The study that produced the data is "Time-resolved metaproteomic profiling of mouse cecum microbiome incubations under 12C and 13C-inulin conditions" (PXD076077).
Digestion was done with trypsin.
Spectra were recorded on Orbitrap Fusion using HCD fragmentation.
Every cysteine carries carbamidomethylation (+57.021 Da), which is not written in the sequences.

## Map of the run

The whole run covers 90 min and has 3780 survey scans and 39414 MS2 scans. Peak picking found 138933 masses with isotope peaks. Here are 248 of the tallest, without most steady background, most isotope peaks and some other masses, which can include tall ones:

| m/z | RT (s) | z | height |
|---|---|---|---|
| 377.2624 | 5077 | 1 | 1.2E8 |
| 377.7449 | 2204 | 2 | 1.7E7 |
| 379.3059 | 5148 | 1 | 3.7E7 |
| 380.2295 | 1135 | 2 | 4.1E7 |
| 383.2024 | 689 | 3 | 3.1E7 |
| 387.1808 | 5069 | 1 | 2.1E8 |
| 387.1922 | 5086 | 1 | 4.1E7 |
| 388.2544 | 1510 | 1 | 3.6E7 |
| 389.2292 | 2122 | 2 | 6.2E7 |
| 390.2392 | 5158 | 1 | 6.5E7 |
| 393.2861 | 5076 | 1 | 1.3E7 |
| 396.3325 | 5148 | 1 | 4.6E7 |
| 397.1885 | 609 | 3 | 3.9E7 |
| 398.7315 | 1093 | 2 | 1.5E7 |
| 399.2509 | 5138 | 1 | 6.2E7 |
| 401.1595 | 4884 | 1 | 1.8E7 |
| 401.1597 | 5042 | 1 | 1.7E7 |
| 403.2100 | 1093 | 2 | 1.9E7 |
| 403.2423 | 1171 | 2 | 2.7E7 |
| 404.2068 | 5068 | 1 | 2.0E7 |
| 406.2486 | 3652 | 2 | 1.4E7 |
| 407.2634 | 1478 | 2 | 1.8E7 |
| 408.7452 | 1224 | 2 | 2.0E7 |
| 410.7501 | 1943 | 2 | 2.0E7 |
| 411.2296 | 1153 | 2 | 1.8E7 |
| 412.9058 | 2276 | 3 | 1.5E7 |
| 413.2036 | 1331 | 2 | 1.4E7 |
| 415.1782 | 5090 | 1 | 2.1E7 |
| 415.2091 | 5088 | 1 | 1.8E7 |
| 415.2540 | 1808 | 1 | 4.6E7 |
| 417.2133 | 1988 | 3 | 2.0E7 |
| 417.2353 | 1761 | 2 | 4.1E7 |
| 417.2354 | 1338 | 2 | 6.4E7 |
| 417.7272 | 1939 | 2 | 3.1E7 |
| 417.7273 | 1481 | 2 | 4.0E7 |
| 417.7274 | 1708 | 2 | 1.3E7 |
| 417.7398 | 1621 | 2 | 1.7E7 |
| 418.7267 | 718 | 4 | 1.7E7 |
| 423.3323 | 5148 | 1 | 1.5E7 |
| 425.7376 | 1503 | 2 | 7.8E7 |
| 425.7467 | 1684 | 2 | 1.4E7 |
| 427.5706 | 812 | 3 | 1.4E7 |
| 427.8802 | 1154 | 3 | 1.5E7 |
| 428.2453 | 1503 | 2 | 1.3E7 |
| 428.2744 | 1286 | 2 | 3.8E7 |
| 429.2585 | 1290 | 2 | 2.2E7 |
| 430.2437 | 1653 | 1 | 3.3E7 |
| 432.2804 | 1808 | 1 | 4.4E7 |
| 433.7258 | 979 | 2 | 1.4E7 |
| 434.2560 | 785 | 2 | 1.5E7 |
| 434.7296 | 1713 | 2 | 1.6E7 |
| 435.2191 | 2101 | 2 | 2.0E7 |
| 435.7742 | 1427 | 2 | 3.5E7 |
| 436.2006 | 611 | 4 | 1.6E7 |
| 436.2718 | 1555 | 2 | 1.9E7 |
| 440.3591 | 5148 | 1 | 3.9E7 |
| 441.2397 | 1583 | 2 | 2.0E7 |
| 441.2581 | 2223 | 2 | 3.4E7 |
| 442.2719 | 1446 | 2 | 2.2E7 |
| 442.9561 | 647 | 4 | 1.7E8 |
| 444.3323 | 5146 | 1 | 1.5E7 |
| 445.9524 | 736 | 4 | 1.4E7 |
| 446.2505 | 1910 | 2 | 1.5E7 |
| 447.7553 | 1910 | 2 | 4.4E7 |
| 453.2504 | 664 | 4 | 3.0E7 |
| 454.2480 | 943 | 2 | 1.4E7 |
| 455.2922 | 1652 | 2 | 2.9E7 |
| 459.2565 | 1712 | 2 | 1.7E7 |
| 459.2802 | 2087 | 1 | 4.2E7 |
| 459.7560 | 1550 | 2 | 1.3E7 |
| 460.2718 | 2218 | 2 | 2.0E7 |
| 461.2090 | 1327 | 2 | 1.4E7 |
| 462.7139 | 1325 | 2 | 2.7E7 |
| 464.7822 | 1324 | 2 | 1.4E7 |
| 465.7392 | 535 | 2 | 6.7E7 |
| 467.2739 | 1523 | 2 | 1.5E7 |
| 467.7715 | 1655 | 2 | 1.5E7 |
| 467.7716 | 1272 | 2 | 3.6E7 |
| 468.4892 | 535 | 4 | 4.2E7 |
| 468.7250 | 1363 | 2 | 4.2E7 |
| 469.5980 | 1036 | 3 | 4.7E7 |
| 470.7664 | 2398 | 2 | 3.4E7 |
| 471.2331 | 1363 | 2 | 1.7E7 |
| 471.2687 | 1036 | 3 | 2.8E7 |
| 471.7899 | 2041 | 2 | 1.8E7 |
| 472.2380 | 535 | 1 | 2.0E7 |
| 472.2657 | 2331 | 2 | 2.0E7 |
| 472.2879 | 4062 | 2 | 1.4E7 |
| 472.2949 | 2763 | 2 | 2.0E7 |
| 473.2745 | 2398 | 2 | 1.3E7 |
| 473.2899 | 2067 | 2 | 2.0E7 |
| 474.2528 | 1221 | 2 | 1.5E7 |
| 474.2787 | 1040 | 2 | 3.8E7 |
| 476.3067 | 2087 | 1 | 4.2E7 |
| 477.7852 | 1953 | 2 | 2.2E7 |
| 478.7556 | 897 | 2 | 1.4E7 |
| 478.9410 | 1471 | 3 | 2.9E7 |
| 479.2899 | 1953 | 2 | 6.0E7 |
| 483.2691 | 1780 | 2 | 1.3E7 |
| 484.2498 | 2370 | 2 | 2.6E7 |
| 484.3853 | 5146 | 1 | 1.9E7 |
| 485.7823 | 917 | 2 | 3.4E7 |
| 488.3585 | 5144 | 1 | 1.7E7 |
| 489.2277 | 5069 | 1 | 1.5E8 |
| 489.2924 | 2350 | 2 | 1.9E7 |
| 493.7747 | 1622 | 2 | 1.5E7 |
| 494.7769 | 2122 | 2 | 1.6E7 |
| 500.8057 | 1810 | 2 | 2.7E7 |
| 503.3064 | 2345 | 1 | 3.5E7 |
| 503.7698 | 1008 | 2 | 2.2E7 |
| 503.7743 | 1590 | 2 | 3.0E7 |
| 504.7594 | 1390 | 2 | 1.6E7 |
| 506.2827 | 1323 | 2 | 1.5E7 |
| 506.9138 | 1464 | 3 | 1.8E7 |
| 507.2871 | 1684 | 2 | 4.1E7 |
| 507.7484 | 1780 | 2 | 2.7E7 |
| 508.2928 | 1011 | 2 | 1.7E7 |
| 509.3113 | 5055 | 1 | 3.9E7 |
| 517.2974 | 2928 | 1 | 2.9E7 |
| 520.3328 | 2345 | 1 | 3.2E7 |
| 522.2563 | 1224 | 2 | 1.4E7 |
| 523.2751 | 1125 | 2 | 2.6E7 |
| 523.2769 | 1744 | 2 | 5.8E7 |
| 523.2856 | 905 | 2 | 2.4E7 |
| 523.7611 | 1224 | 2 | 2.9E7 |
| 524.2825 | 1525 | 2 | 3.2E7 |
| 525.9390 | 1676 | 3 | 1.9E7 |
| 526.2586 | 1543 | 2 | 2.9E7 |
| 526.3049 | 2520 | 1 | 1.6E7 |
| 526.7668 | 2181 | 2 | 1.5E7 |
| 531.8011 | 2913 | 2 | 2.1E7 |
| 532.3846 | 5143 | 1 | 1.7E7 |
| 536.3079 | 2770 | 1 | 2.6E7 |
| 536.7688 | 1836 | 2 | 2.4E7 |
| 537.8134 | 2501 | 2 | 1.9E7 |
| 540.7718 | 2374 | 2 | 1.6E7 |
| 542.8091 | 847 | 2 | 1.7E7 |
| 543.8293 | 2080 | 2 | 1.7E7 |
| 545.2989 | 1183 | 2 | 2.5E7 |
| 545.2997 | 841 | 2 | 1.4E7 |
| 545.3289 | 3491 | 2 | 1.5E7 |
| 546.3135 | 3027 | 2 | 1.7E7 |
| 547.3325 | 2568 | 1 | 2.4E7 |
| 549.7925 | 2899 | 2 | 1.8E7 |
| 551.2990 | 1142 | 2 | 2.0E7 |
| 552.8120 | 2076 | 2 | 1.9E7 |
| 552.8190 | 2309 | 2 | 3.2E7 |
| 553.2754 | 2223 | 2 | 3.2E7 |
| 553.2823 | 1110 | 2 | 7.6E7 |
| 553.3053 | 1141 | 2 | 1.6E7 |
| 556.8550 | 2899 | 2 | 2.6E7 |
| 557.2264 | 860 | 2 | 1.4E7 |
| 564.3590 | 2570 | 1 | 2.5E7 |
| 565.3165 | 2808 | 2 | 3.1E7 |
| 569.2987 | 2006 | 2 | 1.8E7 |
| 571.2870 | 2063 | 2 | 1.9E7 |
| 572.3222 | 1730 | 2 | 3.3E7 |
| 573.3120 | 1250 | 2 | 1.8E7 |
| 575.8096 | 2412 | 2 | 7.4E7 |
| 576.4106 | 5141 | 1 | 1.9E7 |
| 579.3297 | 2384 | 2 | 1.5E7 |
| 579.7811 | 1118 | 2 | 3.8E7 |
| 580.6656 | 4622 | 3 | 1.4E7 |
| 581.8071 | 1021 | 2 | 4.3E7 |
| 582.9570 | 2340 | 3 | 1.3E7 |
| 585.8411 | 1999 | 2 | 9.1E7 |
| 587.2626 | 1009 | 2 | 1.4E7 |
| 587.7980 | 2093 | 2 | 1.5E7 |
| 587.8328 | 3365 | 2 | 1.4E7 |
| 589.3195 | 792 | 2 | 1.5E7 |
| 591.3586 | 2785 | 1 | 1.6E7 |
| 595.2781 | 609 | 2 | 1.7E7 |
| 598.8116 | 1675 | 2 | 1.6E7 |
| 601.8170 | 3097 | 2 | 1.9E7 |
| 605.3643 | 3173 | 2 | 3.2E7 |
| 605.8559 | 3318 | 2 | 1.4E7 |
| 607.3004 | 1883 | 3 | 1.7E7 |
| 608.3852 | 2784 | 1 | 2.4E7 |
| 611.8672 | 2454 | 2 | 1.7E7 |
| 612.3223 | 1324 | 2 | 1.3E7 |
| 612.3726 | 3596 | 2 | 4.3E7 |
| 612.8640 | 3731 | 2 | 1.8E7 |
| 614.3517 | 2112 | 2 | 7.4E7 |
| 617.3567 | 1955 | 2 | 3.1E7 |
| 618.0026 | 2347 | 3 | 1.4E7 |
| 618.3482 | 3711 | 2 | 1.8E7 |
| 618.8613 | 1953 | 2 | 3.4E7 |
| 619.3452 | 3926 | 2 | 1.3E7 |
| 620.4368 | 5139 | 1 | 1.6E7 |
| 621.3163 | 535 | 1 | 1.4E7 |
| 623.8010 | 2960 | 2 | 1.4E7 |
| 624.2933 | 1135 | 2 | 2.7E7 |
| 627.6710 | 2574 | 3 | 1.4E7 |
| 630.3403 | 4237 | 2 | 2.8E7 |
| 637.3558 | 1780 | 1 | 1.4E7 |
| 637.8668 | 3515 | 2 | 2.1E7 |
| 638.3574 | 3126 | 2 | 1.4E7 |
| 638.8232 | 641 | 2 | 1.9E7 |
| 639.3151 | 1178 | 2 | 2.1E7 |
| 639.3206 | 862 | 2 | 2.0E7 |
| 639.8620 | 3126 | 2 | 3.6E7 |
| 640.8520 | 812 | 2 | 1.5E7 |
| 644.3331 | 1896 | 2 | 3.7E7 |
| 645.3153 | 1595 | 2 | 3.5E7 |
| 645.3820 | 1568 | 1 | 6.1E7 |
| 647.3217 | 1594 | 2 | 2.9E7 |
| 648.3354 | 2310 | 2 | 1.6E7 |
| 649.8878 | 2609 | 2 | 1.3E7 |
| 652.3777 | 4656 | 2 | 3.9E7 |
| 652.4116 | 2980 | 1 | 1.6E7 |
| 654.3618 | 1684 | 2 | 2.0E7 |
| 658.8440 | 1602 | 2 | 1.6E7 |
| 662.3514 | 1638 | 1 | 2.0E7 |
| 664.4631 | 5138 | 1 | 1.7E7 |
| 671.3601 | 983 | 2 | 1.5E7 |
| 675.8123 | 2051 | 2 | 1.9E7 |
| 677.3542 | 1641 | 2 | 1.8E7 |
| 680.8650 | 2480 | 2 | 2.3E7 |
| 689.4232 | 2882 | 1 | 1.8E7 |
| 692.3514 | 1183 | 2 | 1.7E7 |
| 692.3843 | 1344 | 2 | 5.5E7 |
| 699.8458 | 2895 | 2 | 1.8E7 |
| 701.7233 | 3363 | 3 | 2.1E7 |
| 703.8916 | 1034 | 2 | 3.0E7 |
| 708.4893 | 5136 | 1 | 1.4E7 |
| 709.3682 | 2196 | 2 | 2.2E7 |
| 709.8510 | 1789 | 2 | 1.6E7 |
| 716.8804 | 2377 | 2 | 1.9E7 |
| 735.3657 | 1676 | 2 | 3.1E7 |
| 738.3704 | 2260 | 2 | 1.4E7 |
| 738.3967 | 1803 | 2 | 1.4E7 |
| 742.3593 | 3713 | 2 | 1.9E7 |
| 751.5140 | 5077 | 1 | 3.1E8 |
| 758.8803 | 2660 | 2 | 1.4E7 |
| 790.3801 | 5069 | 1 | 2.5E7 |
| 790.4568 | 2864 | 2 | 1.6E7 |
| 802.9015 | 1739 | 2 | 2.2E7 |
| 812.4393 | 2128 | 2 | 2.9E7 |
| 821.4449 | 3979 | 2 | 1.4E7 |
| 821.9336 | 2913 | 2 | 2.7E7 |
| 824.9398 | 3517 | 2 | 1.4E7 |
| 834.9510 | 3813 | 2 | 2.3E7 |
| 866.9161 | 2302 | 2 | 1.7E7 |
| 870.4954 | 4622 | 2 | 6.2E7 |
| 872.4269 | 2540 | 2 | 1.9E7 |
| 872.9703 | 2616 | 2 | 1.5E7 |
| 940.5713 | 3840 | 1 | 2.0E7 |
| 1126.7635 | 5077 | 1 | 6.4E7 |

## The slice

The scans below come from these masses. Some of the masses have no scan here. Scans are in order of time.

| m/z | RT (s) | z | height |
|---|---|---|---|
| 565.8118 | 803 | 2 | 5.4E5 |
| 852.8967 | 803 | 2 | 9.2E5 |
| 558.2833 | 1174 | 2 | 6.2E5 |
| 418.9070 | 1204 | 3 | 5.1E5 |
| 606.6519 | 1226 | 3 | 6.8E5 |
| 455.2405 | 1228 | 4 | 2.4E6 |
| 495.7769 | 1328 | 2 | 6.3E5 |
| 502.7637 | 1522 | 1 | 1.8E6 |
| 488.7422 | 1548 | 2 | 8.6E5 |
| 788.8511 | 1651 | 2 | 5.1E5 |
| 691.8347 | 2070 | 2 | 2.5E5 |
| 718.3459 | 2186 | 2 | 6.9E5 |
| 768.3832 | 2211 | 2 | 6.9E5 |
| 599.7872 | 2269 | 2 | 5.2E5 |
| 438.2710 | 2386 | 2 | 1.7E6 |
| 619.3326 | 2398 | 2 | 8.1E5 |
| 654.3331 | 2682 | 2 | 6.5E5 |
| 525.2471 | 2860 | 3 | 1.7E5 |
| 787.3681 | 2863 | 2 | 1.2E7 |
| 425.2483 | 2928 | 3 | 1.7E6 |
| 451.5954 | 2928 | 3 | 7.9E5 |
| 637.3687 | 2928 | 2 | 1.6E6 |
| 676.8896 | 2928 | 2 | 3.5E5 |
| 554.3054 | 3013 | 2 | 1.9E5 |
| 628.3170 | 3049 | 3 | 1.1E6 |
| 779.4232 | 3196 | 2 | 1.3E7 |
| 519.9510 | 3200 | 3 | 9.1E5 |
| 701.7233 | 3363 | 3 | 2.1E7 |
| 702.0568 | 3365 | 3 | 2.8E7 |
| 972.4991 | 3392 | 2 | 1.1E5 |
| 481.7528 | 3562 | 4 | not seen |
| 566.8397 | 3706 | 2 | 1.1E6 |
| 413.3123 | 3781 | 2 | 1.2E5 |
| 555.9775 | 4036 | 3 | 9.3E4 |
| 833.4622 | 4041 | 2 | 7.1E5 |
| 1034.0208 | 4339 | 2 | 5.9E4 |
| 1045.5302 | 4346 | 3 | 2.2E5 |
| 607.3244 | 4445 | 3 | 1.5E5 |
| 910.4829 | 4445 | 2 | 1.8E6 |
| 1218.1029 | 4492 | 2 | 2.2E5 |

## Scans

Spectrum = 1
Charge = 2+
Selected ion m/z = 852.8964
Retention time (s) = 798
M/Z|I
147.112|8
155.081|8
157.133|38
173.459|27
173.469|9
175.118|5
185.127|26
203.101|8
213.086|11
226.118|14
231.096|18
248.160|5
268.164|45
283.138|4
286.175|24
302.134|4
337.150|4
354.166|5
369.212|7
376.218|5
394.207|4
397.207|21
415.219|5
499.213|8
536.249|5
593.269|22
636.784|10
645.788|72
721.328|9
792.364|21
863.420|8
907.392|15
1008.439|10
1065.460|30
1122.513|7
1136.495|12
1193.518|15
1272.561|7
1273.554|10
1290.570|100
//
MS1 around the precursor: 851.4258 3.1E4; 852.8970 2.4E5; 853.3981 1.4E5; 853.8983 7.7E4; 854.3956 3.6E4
Candidate sequences: {"ALTEPGAGTDAQGCQTK": "firm"}
Annotated peaks: y1 at 147.112 | y2 at 248.160 | y3 at 376.218 | y4 at 536.249 | y5 at 593.269 | y6 at 721.328 | y7 at 792.364 | y8 at 907.392 | y9 at 1008.439 | y10 at 1065.460 | y11 at 1136.495 | y12 at 1193.518 | y13 at 1290.570 | y13++ at 645.788 | b2 at 185.127 | b3 at 286.175 | b4 at 415.219 | y13-H2O at 1272.561 | y13-NH3 at 1273.554 | y13-H2O++ at 636.784 | b3-H2O at 268.164 | b4-H2O at 397.207 | a2 at 157.133 | PG internal at 155.081 | TE-CO internal at 203.101 | TE-H2O internal at 213.086 | PGA internal at 226.118 | TE internal at 231.096 | PGAG internal at 283.138 | PGAGTD internal at 499.213

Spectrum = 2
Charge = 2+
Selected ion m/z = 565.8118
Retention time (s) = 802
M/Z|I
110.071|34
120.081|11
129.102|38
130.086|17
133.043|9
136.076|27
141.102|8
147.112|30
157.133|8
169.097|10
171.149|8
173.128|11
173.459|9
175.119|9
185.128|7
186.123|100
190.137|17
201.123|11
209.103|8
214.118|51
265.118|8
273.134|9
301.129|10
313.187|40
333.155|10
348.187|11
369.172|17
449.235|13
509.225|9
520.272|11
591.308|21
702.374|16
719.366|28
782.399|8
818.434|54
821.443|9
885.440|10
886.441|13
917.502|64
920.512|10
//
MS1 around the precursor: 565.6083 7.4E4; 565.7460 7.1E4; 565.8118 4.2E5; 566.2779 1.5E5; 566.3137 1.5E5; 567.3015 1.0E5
Candidate sequences: {"NVVVQAATGSGK": "firm"}
Annotated peaks: y1 at 147.112 | y4 at 348.187 | y5 at 449.235 | y6 at 520.272 | y7 at 591.308 | y8 at 719.366 | y9 at 818.434 | y10 at 917.502 | b2 at 214.118 | b3 at 313.187 | y1-H2O at 129.102 | y1-NH3 at 130.086 | a2 at 186.123

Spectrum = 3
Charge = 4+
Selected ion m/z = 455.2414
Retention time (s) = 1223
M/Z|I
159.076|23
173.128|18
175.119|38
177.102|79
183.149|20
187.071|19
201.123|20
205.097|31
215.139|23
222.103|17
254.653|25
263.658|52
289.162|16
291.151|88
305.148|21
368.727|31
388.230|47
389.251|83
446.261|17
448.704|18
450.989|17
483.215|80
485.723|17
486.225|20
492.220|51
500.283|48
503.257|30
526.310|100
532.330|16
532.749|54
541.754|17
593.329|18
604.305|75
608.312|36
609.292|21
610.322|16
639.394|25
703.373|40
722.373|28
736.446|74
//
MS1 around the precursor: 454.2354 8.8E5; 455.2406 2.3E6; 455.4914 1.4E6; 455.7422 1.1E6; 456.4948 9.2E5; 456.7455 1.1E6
Candidate sequences: {"REWHTEGSVPLHTLR": "firm"}
Annotated peaks: y1 at 175.119 | y3 at 389.251 | y4 at 526.310 | y4++ at 263.658 | y5 at 639.394 | y6 at 736.446 | y6++ at 368.727 | b4 at 609.292 | b4++ at 305.148 | b7++ at 448.704 | b8++ at 492.220 | b9++ at 541.754 | y4-H2O++ at 254.653 | b8-H2O++ at 483.215 | b9-H2O++ at 532.749 | prec-NH3++++ at 450.989 | EG-CO internal at 159.076 | EG internal at 187.071 | TL internal at 215.139

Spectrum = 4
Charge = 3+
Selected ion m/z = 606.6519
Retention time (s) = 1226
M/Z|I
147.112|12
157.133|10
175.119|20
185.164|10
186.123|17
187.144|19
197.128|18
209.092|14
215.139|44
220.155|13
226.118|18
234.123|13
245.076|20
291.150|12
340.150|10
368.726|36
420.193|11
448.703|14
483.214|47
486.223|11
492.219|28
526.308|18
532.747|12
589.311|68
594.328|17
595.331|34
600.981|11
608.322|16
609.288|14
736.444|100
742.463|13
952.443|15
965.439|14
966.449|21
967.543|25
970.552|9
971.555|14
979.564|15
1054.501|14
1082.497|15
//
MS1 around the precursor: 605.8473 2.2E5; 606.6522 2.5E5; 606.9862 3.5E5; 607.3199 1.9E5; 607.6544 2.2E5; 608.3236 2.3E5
The same neutral mass as scan 3, at another charge and at about the same time. Recurring here: scan 3's b4, b7++, b8++, y1, y4, y6 and y6++.
Candidate sequences: {"REWHTEGSVPLHTLR": "firm"}
Annotated peaks: y1 at 175.119 | y4 at 526.308 | y6 at 736.444 | y6++ at 368.726 | y9 at 979.564 | b4 at 609.288 | b6++ at 420.193 | b7++ at 448.703 | b8++ at 492.219 | b9 at 1082.497 | y3-H2O++ at 186.123 | b8-H2O++ at 483.214 | b9-H2O++ at 532.747 | a9 at 1054.501 | prec-NH3+++ at 600.981 | TL-CO internal at 187.144 | VP internal at 197.128 | TL internal at 215.139

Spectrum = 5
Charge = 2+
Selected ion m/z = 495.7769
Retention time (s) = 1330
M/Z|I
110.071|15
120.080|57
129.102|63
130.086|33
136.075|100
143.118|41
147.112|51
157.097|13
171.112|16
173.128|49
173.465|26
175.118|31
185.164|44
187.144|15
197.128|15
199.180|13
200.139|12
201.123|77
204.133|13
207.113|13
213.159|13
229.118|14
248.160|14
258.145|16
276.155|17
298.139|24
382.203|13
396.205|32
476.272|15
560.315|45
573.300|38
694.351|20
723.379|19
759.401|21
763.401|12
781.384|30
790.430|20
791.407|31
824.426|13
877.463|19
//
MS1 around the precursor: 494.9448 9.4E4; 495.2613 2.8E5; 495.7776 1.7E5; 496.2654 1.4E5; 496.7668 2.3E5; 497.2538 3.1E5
Candidate sequences: {"LSNDLSLTK": "firm"}
Annotated peaks: y1 at 147.112 | y2 at 248.160 | y7 at 790.430 | y8 at 877.463 | b2 at 201.123 | y1-H2O at 129.102 | y1-NH3 at 130.086 | b3-NH3 at 298.139 | a2 at 173.128

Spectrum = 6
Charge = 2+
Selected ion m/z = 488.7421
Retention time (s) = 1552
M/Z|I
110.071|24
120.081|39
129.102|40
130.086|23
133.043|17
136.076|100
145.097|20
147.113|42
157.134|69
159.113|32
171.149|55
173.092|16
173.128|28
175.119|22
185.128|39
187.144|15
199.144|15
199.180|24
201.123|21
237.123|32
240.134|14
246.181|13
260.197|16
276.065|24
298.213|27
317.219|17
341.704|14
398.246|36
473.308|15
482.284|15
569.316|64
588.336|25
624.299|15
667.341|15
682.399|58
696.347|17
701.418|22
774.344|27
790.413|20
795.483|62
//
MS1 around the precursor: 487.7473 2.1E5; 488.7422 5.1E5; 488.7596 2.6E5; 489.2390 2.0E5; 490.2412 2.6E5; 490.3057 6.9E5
Candidate sequences: {"CDIDGVGIK": "firm"}
Annotated peaks: y1 at 147.113 | y2 at 260.197 | y3 at 317.219 | y5 at 473.308 | y6 at 588.336 | y7 at 701.418 | b2 at 276.065 | y1-H2O at 129.102 | y1-NH3 at 130.086 | a1 at 133.043

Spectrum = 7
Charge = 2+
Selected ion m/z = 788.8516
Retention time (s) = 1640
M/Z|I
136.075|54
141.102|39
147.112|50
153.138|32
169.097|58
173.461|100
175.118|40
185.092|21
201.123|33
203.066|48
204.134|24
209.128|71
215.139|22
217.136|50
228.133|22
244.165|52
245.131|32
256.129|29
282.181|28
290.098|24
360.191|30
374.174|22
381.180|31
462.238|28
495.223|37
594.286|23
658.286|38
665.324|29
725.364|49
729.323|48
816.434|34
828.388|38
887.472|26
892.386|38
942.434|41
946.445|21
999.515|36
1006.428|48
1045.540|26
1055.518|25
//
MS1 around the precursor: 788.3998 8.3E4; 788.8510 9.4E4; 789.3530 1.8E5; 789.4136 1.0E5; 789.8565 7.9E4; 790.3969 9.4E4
Candidate sequences: {"SDSPALNYAYNSM(ox)K": "firm"}
Annotated peaks: y1 at 147.112 | y3 at 381.180 | y4 at 495.223 | y5 at 658.286 | y6 at 729.323 | y7 at 892.386 | y8 at 1006.428 | b2 at 203.066 | b3 at 290.098 | y5-CH4SO at 594.286 | y6-CH4SO at 665.324 | y7-CH4SO at 828.388 | y8-CH4SO at 942.434 | y9-CH4SO at 1055.518 | SPA internal at 256.129 | PAL internal at 282.181 | ALNY internal at 462.238 | immonium Y at 136.075

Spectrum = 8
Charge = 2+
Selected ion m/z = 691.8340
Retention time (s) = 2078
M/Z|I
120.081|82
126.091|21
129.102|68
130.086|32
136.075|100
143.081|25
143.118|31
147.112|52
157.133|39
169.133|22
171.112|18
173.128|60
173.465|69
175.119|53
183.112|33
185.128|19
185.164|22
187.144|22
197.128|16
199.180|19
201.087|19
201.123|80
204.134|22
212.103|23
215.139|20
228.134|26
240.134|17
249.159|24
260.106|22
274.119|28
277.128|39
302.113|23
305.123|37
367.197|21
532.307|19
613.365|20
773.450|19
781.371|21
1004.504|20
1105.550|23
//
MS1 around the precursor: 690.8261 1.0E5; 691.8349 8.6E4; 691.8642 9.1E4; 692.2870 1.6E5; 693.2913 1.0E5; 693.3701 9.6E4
Candidate sequences: {"VCTQIADIDYGK": "good"}
Annotated peaks: y1 at 147.112 | y2 at 204.134 | y3 at 367.197 | y7 at 781.371 | b2 at 260.106 | y1-H2O at 129.102 | y1-NH3 at 130.086 | y9-H2O at 1004.504 | y10-H2O at 1105.550 | immonium Y at 136.075

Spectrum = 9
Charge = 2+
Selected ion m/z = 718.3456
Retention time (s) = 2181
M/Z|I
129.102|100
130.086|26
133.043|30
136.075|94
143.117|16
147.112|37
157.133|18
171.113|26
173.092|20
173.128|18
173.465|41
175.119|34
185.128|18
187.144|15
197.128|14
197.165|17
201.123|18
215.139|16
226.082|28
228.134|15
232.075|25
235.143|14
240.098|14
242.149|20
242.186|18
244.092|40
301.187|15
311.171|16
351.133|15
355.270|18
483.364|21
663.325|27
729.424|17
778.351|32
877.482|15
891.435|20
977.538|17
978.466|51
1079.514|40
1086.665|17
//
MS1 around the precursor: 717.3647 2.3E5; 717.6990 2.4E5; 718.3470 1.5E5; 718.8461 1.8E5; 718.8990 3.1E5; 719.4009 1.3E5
Candidate sequences: {"ENITSIDNCITR": "firm"}
Annotated peaks: y1 at 175.119 | y5 at 663.325 | y6 at 778.351 | y7 at 891.435 | y8 at 978.466 | y9 at 1079.514 | b2 at 244.092 | b2-H2O at 226.082 | immonium C(cam) at 133.043

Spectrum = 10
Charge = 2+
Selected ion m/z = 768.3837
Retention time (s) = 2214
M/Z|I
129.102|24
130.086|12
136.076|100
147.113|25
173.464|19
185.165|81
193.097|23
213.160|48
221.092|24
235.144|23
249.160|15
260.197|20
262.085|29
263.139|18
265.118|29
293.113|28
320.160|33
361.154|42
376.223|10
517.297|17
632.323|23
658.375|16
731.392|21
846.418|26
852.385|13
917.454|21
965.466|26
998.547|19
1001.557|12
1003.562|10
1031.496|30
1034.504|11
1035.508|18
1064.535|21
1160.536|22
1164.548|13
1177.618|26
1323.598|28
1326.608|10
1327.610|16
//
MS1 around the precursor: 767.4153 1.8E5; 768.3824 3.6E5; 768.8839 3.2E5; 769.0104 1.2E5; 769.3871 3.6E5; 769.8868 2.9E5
Candidate sequences: {"VLYENADVDQEIK": "firm"}
Annotated peaks: y1 at 147.113 | y2 at 260.197 | y4 at 517.297 | y5 at 632.323 | y6 at 731.392 | y7 at 846.418 | y8 at 917.454 | y9 at 1031.496 | y10 at 1160.536 | y11 at 1323.598 | b2 at 213.160 | b3 at 376.223 | y1-H2O at 129.102 | y1-NH3 at 130.086 | a2 at 185.165 | YE-CO internal at 265.118 | YE internal at 293.113 | immonium Y at 136.076

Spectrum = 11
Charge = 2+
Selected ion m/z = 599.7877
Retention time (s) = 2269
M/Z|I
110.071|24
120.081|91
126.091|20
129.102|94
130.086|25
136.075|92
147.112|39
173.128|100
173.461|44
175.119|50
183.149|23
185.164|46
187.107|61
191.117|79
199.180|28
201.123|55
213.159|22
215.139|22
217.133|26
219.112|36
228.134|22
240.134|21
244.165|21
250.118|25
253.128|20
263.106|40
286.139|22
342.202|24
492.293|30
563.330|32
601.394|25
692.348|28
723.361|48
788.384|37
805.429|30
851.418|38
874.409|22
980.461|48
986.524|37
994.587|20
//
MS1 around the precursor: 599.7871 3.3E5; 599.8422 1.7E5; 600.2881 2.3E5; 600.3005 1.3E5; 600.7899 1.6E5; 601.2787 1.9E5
Candidate sequences: {"AFEQCAGFLR": "firm"}
Annotated peaks: y1 at 175.119 | y4 at 492.293 | y5 at 563.330 | y6 at 723.361 | y7 at 851.418 | y8 at 980.461 | b2 at 219.112 | a2 at 191.117 | immonium F at 120.081

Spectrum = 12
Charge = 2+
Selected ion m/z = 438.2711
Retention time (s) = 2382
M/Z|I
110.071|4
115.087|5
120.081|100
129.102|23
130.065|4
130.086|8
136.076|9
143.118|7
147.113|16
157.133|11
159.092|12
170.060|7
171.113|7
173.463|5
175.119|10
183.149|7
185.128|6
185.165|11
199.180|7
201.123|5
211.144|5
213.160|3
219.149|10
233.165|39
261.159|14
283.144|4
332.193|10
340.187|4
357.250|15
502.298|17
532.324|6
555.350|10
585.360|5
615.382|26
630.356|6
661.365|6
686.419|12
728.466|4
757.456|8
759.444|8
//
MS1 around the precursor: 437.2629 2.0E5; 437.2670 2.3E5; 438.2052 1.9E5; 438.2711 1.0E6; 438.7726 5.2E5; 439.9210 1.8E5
Candidate sequences: {"LGFPTPIK via the M+3 peak": "good"}
Annotated peaks: y1 at 147.113 | y3 at 357.250 | y5 at 555.350 | y7 at 759.444 | b2 at 171.113 | y1-H2O at 129.102 | y1-NH3 at 130.086 | a2 at 143.118 | immonium F at 120.081
Apparently also in the isolation window: FLIGIGQK, charge 2, m/z 438.27; its peaks: b2 at 261.159 | y3 at 332.193 | y5 at 502.298 | y6 at 615.382 | y7 at 728.466

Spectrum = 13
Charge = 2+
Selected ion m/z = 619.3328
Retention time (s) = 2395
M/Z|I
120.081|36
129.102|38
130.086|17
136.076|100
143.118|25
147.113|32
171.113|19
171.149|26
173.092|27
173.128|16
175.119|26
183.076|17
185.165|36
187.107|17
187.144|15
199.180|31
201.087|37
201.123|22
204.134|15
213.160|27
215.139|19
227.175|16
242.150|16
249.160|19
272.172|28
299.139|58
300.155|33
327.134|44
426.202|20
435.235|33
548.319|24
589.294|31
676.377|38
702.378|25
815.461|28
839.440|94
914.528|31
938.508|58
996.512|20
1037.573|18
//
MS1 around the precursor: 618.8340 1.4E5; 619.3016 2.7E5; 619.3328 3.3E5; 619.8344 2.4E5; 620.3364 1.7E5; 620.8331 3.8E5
Candidate sequences: {"EAVVYQIYPR": "firm"}
Annotated peaks: y1 at 175.119 | y2 at 272.172 | y3 at 435.235 | y4 at 548.319 | y5 at 676.377 | y6 at 839.440 | y7 at 938.508 | y8 at 1037.573 | b2 at 201.087 | b3 at 300.155 | b2-H2O at 183.076 | a2 at 173.092 | AV-CO internal at 143.118 | AV internal at 171.113 | QI internal at 242.150 | immonium Y at 136.076

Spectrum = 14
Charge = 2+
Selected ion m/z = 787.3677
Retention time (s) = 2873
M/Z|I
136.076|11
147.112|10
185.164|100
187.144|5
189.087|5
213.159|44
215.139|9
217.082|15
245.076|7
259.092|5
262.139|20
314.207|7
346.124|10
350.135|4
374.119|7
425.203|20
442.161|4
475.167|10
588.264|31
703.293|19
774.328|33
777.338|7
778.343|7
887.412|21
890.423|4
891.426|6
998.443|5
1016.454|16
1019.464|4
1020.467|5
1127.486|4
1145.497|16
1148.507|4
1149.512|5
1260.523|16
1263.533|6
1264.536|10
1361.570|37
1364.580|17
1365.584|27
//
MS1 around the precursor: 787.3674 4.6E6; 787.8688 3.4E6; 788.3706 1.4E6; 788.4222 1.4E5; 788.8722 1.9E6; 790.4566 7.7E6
Candidate sequences: {"VLTDEELADYYDK": "firm"}
Annotated peaks: y1 at 147.112 | y2 at 262.139 | y3 at 425.203 | y4 at 588.264 | y5 at 703.293 | y6 at 774.328 | y7 at 887.412 | y8 at 1016.454 | y9 at 1145.497 | y10 at 1260.523 | y11 at 1361.570 | b2 at 213.159 | b3 at 314.207 | y8-H2O at 998.443 | y9-H2O at 1127.486 | a2 at 185.164 | LT-CO internal at 187.144 | TD-CO internal at 189.087 | LT internal at 215.139 | TD internal at 217.082 | DE internal at 245.076 | EE internal at 259.092 | TDE internal at 346.124 | ADY internal at 350.135 | DEE internal at 374.119 | DYY internal at 442.161 | TDEE internal at 475.167 | immonium Y at 136.076

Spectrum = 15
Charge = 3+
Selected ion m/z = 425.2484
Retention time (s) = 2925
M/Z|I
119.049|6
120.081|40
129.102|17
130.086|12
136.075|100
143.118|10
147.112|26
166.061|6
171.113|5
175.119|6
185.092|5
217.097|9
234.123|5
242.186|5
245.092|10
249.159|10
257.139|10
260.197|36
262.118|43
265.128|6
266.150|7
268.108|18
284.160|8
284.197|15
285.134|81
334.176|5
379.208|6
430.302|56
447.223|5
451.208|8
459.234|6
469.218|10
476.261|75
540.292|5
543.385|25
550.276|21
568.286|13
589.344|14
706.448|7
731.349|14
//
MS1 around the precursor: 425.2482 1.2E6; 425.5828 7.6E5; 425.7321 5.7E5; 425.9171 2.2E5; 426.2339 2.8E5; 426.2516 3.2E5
Candidate sequences: {"FHPSVYLGIIK": "firm"}
Annotated peaks: y1 at 147.112 | y2 at 260.197 | y4 at 430.302 | y5 at 543.385 | y6 at 706.448 | b2 at 285.134 | b4 at 469.218 | b5 at 568.286 | b6 at 731.349 | y1-H2O at 129.102 | y1-NH3 at 130.086 | y2-H2O at 242.186 | b4-H2O at 451.208 | b5-H2O at 550.276 | a2 at 257.139 | a5 at 540.292 | LG-CO internal at 143.118 | LG internal at 171.113 | PS internal at 185.092 | PSV-H2O internal at 266.150 | PSV internal at 284.160 | LGI internal at 284.197 | YLG internal at 334.176 | PSVY internal at 447.223 | immonium F at 120.081 | immonium Y at 136.075

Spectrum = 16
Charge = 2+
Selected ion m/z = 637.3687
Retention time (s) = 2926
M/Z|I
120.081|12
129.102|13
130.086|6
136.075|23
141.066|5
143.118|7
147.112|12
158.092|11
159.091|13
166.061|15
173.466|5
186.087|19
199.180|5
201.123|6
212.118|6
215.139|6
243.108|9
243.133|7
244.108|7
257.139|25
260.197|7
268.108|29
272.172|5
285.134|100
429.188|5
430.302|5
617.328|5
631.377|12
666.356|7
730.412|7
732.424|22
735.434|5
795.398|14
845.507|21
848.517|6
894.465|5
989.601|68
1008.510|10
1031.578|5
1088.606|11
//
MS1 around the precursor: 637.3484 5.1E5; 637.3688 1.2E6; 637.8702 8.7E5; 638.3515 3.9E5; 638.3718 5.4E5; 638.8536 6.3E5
The same neutral mass as scan 15, in a different charge state and at about the same time. The peaks in common include that scan's b2, y1, y2 and y4.
Candidate sequences: {"FHPSVYLGIIK": "good"}
Annotated peaks: y1 at 147.112 | y2 at 260.197 | y4 at 430.302 | y9 at 989.601 | b2 at 285.134 | y1-H2O at 129.102 | y1-NH3 at 130.086 | a2 at 257.139 | PSVYLG internal at 617.328 | immonium F at 120.081 | immonium Y at 136.075
Apparently also in the isolation window: NAGWLTGATALAK, charge 2, m/z 637.35; its peaks: b2 at 186.087 | b3 at 243.108 | b4 at 429.188 | y7 at 631.377 | y8 at 732.424 | y9 at 845.507 | y11 at 1088.606

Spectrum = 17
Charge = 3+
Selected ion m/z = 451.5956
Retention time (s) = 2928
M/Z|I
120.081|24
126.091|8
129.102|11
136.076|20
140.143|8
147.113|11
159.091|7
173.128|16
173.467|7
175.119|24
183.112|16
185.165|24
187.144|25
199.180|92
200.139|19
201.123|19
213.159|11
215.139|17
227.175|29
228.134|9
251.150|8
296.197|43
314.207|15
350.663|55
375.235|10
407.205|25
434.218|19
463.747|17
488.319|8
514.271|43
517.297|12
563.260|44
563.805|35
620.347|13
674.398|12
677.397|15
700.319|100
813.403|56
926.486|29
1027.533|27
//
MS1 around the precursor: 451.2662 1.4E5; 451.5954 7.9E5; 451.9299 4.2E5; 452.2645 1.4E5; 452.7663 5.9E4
Candidate sequences: {"ILVTLLHEMQR": "firm"}
Annotated peaks: y1 at 175.119 | y3 at 434.218 | y4 at 563.260 | y5 at 700.319 | y5++ at 350.663 | y6 at 813.403 | y6++ at 407.205 | y7 at 926.486 | y7++ at 463.747 | y8 at 1027.533 | y8++ at 514.271 | y9++ at 563.805 | y10++ at 620.347 | b2 at 227.175 | a2 at 199.180 | VT-CO internal at 173.128 | VT-H2O internal at 183.112 | LV-CO internal at 185.165 | TL-CO internal at 187.144 | VT internal at 201.123 | LV internal at 213.159 | TL internal at 215.139 | LH internal at 251.150 | LVT-H2O internal at 296.197 | LVT internal at 314.207

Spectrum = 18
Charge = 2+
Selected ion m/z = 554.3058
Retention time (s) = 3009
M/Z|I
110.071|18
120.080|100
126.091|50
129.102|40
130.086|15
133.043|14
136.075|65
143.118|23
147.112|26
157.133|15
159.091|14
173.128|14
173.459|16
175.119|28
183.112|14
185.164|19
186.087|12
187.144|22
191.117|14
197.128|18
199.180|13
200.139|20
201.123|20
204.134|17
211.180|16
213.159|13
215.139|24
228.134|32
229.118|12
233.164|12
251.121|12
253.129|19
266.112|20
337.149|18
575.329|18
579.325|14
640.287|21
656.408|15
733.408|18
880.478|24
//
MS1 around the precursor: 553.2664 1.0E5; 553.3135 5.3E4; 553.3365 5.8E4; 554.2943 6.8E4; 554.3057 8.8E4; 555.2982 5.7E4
Candidate sequences: {"LNFSEISLGK": "good"}
Annotated peaks: y1 at 147.112 | y2 at 204.134 | y7 at 733.408 | y8 at 880.478 | b2 at 228.134 | y1-H2O at 129.102 | y1-NH3 at 130.086 | a2 at 200.139 | immonium F at 120.080

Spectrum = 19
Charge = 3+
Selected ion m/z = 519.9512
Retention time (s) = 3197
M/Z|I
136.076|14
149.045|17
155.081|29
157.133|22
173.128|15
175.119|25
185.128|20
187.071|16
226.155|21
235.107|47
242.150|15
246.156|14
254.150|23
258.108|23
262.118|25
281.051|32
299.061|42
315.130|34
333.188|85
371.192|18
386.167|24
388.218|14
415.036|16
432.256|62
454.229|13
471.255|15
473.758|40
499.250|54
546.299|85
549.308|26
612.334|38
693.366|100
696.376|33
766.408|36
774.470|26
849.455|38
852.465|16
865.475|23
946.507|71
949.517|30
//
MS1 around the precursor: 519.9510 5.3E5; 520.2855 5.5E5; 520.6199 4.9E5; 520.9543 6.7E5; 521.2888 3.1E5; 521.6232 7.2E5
Candidate sequences: {"IAGEQLPGVFNVSAR": "firm"}
Annotated peaks: y1 at 175.119 | y2 at 246.156 | y3 at 333.188 | y4 at 432.256 | y5 at 546.299 | y6 at 693.366 | y8 at 849.455 | y9 at 946.507 | y9++ at 473.758 | b2 at 185.128 | b3 at 242.150 | b4 at 371.192 | b5 at 499.250 | b6 at 612.334 | b8 at 766.408 | b9 at 865.475 | a2 at 157.133 | a5 at 471.255 | PG internal at 155.081 | GE internal at 187.071 | PGV internal at 254.150 | EQ internal at 258.108 | FN internal at 262.118 | GEQ internal at 315.130 | AGEQ internal at 386.167

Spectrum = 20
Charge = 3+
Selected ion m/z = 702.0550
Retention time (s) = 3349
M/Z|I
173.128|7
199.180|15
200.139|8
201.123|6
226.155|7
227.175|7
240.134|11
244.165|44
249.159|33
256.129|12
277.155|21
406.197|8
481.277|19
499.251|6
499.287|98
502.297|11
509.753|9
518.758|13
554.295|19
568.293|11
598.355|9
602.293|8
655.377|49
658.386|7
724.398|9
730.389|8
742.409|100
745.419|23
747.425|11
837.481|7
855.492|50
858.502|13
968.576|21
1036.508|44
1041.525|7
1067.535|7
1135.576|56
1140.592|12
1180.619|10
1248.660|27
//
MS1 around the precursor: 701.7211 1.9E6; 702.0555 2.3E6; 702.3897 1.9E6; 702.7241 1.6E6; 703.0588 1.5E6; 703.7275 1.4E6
Candidate sequences: none found

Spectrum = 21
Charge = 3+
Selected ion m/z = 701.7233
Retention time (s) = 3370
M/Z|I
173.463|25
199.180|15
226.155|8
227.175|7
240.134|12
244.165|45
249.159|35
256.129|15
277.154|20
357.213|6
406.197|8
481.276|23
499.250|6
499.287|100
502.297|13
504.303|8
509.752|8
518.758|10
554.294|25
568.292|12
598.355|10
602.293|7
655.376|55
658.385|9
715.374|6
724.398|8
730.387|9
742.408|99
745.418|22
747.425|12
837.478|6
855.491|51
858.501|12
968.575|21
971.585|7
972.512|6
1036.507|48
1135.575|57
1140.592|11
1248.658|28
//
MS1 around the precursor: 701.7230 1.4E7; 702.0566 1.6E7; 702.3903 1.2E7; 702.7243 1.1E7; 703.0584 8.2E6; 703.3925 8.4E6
Candidate sequences: {"ELVKSIGQLREIYGDQVR": "tentative"}
Annotated peaks: y9 at 1135.575 | y9++ at 568.292 | y10 at 1248.658 | b8 at 855.491 | b9 at 968.575 | b8-H2O at 837.478

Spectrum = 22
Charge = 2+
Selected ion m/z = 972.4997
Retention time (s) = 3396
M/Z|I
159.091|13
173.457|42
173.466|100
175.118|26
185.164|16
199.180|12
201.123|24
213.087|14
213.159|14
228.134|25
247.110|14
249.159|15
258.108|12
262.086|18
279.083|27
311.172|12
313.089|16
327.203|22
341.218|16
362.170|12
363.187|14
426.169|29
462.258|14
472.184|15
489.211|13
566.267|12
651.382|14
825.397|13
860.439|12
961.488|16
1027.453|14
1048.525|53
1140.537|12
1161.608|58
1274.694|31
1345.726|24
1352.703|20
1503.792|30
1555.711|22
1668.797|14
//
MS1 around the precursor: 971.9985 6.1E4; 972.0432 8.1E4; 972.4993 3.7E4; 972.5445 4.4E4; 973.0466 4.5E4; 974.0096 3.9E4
Candidate sequences: no confident match

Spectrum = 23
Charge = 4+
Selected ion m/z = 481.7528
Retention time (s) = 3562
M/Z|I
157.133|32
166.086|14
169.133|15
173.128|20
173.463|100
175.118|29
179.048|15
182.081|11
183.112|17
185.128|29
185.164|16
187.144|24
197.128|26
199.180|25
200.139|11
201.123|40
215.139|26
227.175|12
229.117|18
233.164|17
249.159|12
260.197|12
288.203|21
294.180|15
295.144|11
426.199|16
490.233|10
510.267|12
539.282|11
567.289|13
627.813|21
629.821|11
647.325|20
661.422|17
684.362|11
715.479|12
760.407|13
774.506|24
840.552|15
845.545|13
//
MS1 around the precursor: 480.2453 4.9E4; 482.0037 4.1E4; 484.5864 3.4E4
Candidate sequences: {"QSDLLLDIEHLHTAYR": "good"}
Annotated peaks: y1 at 175.118 | y4 at 510.267 | y5 at 647.325 | y6 at 760.407 | y10++ at 627.813 | y11++ at 684.362 | b4-H2O at 426.199 | b5-H2O at 539.282

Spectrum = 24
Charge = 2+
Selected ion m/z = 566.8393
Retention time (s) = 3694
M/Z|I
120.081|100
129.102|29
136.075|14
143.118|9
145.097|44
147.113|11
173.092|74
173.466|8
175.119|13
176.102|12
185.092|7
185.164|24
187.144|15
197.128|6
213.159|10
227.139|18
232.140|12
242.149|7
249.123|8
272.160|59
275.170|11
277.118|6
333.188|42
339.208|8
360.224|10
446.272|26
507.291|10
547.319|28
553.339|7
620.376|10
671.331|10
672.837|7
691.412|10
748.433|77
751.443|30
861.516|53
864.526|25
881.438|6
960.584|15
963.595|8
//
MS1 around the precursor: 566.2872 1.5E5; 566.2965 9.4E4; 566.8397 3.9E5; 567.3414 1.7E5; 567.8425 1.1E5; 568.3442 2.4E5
Candidate sequences: {"TAVIGALFNVK": "firm"}
Annotated peaks: y1 at 147.113 | y3 at 360.224 | y4 at 507.291 | y5 at 620.376 | y6 at 691.412 | y7 at 748.433 | y8 at 861.516 | y9 at 960.584 | b2 at 173.092 | b3 at 272.160 | y1-H2O at 129.102 | a2 at 145.097 | VI-CO internal at 185.164 | VI internal at 213.159 | IGA internal at 242.149 | immonium F at 120.081

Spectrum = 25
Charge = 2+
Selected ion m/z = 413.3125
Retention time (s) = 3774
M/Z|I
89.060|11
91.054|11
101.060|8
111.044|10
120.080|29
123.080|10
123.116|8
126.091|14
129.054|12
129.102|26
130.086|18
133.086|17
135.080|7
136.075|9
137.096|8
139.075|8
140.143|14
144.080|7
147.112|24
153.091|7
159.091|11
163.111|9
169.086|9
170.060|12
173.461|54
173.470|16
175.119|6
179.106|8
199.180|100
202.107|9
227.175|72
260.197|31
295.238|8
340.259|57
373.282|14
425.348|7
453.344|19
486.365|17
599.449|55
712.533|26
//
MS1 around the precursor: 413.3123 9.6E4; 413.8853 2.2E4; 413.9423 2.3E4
Candidate sequences: {"ILLLLIK": "tentative"}
Annotated peaks: y1 at 147.112 | y2 at 260.197 | y3 at 373.282 | y4 at 486.365 | y5 at 599.449 | y6 at 712.533 | b2 at 227.175 | b3 at 340.259 | b4 at 453.344 | y1-H2O at 129.102 | y1-NH3 at 130.086 | a2 at 199.180 | a4 at 425.348

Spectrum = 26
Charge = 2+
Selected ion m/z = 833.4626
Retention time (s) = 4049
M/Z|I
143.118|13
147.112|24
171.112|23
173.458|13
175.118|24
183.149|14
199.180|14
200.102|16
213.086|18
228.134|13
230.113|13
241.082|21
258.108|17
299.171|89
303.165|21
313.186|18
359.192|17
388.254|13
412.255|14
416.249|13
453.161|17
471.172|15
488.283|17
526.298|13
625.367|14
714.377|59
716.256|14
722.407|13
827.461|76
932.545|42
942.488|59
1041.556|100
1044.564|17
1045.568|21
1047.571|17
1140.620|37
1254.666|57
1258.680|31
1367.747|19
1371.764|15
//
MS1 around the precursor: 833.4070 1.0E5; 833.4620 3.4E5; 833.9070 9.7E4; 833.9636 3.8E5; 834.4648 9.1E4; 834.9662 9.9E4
Candidate sequences: {"VAQINVVDLPEALER": "firm"}
Annotated peaks: y1 at 175.118 | y4 at 488.283 | y6 at 714.377 | y7 at 827.461 | y8 at 942.488 | y9 at 1041.556 | y10 at 1140.620 | y11 at 1254.666 | y12 at 1367.747 | b2 at 171.112 | b3 at 299.171 | b4 at 412.255 | b5 at 526.298 | b6 at 625.367 | a2 at 143.118 | AQ internal at 200.102 | IN internal at 228.134 | AQI internal at 313.186

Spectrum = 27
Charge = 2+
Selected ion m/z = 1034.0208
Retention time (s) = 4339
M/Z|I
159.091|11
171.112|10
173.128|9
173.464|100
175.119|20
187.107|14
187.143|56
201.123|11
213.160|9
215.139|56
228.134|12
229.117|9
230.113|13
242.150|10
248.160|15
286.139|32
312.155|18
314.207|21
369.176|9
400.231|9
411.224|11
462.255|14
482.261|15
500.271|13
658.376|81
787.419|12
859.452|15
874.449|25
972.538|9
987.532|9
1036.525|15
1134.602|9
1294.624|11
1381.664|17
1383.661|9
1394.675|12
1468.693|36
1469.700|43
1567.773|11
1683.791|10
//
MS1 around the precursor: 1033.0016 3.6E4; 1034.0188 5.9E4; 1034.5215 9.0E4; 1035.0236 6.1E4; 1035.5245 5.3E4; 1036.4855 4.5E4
Candidate sequences: {"TLVADVSSCFLSEPVDVTK": "firm"}
Annotated peaks: y2 at 248.160 | y4 at 462.255 | y6 at 658.376 | y7 at 787.419 | y8 at 874.449 | y9 at 987.532 | y10 at 1134.602 | y11 at 1294.624 | y12 at 1381.664 | y13 at 1468.693 | y14 at 1567.773 | b2 at 215.139 | b3 at 314.207 | b5 at 500.271 | b5-H2O at 482.261 | a2 at 187.143 | VA internal at 171.112 | LS-CO internal at 173.128 | VS internal at 187.107 | LS internal at 201.123 | LV internal at 213.160 | VAD internal at 286.139 | PVD internal at 312.155 | PVDV internal at 411.224 | y13 iso1 at 1469.700

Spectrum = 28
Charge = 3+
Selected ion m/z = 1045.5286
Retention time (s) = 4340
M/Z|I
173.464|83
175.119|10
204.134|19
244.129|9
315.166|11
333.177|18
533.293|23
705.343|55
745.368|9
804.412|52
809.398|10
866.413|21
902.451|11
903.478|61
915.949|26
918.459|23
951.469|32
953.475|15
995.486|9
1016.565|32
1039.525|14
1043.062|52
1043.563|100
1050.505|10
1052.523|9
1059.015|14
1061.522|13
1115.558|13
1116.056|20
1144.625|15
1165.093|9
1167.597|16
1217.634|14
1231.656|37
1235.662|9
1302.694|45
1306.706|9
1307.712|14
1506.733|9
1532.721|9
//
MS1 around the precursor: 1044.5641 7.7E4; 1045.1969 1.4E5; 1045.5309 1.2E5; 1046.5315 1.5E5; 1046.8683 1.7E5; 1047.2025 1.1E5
Candidate sequences: {"KDLIEQEREEAFENVASQLVVGDTVEGK via the M+2 peak": "good"}
Annotated peaks: y2 at 204.134 | y3 at 333.177 | y5 at 533.293 | y7 at 705.343 | y8 at 804.412 | y9 at 903.478 | y10 at 1016.565 | y11 at 1144.625 | y12 at 1231.656 | y13 at 1302.694 | b2 at 244.129 | b13++ at 809.398 | b14++ at 866.413 | b15++ at 915.949 | b16++ at 951.469 | b18++ at 1059.015 | b19++ at 1115.558 | b20++ at 1165.093 | y3-H2O at 315.166 | b18-NH3++ at 1050.505 | b19++ iso1 at 1116.056

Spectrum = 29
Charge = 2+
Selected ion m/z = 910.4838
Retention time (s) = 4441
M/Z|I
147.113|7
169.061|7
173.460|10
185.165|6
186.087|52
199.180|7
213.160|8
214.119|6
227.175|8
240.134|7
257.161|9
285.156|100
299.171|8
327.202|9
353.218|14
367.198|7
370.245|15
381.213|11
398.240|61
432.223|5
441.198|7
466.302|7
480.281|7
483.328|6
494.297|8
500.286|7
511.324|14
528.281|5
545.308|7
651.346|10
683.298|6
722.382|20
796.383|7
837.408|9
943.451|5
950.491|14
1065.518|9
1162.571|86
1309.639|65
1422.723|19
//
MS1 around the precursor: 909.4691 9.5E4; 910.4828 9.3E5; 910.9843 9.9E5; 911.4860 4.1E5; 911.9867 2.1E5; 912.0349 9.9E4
Candidate sequences: {"ANVLIFPDLDAGNIGYK": "firm"}
Annotated peaks: y1 at 147.113 | y3 at 367.198 | y4 at 480.281 | y6 at 651.346 | y7 at 722.382 | y8 at 837.408 | y9 at 950.491 | y10 at 1065.518 | y11 at 1162.571 | y12 at 1309.639 | y13 at 1422.723 | b2 at 186.087 | b3 at 285.156 | b4 at 398.240 | b5 at 511.324 | b2-NH3 at 169.061 | b4-NH3 at 381.213 | b5-NH3 at 494.297 | a3 at 257.161 | a4 at 370.245 | a5 at 483.328 | VL-CO internal at 185.165 | LI-CO internal at 199.180 | VL internal at 213.160 | NV internal at 214.119 | LI internal at 227.175 | NVL internal at 327.202 | PDLD internal at 441.198

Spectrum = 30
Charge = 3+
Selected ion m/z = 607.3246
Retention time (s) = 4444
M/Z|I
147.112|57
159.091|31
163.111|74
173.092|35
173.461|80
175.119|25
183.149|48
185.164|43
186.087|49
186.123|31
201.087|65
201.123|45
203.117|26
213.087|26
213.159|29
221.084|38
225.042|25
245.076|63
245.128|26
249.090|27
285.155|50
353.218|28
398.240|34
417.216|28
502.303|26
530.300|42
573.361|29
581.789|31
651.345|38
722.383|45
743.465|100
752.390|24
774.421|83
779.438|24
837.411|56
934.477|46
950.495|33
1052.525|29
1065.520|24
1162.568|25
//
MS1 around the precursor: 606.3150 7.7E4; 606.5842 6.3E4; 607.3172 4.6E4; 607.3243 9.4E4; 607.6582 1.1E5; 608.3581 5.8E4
Same neutral mass as scan 29, in a different charge state and at about the same time. Shared peaks include scan 29's b4, y1, y6, y7, y8, y9, y10 and y11.
Candidate sequences: {"ANVLIFPDLDAGNIGYK": "firm"}
Annotated peaks: y1 at 147.112 | y6 at 651.345 | y7 at 722.383 | y8 at 837.411 | y9 at 950.495 | y10 at 1065.520 | y11 at 1162.568 | y11++ at 581.789 | b2 at 186.087 | b3 at 285.155 | b4 at 398.240

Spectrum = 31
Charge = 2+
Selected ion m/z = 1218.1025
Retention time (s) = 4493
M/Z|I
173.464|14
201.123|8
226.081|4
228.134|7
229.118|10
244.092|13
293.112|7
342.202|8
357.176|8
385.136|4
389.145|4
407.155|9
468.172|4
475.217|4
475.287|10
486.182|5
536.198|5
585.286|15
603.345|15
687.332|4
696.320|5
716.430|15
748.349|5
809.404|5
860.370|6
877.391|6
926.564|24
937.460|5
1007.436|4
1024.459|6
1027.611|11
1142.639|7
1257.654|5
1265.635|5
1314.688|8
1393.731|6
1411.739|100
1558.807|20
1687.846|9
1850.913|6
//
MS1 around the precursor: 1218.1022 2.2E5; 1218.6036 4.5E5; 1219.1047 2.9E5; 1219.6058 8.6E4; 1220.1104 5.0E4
Candidate sequences: {"DLLNEYEFPGDDTPIIQGSALK": "firm"}
Annotated peaks: y5 at 475.287 | y6 at 603.345 | y7 at 716.430 | y9 at 926.564 | y10 at 1027.611 | y11 at 1142.639 | y12 at 1257.654 | y13 at 1314.688 | y14 at 1411.739 | y15 at 1558.807 | y16 at 1687.846 | y17 at 1850.913 | b2 at 229.118 | b3 at 342.202 | b5 at 585.286 | b6 at 748.349 | b7 at 877.391 | b8 at 1024.459 | y14-H2O at 1393.731 | b7-NH3 at 860.370 | b8-NH3 at 1007.436 | a2 at 201.123 | NE-H2O internal at 226.081 | LN internal at 228.134 | NE internal at 244.092 | EY internal at 293.112 | LNE internal at 357.176 | PGDD internal at 385.136 | NEY-H2O internal at 389.145 | NEY internal at 407.155 | PGDDT internal at 486.182 | NEYE internal at 536.198

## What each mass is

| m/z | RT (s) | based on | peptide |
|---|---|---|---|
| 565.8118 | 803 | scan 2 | NVVVQAATGSGK |
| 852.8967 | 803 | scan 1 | ALTEPGAGTDAQGCQTK |
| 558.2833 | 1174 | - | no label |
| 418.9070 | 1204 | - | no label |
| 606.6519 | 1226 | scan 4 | REWHTEGSVPLHTLR |
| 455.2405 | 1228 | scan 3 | REWHTEGSVPLHTLR |
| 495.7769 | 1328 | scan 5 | LSNDLSLTK |
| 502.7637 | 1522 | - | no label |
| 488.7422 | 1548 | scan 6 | CDIDGVGIK |
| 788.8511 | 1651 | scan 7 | SDSPALNYAYNSM(ox)K |
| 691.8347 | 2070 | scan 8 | VCTQIADIDYGK |
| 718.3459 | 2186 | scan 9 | ENITSIDNCITR |
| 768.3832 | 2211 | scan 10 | VLYENADVDQEIK |
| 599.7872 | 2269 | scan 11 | AFEQCAGFLR |
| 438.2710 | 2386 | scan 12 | LGFPTPIK via the M+3 peak |
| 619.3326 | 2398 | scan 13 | EAVVYQIYPR |
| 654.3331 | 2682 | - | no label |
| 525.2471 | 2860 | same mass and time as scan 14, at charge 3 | VLTDEELADYYDK |
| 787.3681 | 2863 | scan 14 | VLTDEELADYYDK |
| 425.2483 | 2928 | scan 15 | FHPSVYLGIIK |
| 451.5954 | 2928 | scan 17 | ILVTLLHEMQR |
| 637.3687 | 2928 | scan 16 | FHPSVYLGIIK |
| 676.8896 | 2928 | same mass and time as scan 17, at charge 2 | ILVTLLHEMQR |
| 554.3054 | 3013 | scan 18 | LNFSEISLGK |
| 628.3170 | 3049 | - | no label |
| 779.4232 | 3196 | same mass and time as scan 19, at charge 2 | IAGEQLPGVFNVSAR |
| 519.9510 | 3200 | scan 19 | IAGEQLPGVFNVSAR |
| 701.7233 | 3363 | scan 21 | ELVKSIGQLREIYGDQVR (uncertain) |
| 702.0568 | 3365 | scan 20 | no label |
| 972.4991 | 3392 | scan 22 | no label |
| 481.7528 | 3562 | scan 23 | QSDLLLDIEHLHTAYR |
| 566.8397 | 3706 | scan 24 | TAVIGALFNVK |
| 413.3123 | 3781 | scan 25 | ILLLLIK (uncertain) |
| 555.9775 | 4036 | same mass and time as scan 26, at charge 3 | VAQINVVDLPEALER |
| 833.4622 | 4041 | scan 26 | VAQINVVDLPEALER |
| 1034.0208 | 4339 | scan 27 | TLVADVSSCFLSEPVDVTK |
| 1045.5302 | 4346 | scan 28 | KDLIEQEREEAFENVASQLVVGDTVEGK via the M+2 peak |
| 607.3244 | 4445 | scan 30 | ANVLIFPDLDAGNIGYK |
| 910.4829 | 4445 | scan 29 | ANVLIFPDLDAGNIGYK |
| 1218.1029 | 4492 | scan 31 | DLLNEYEFPGDDTPIIQGSALK |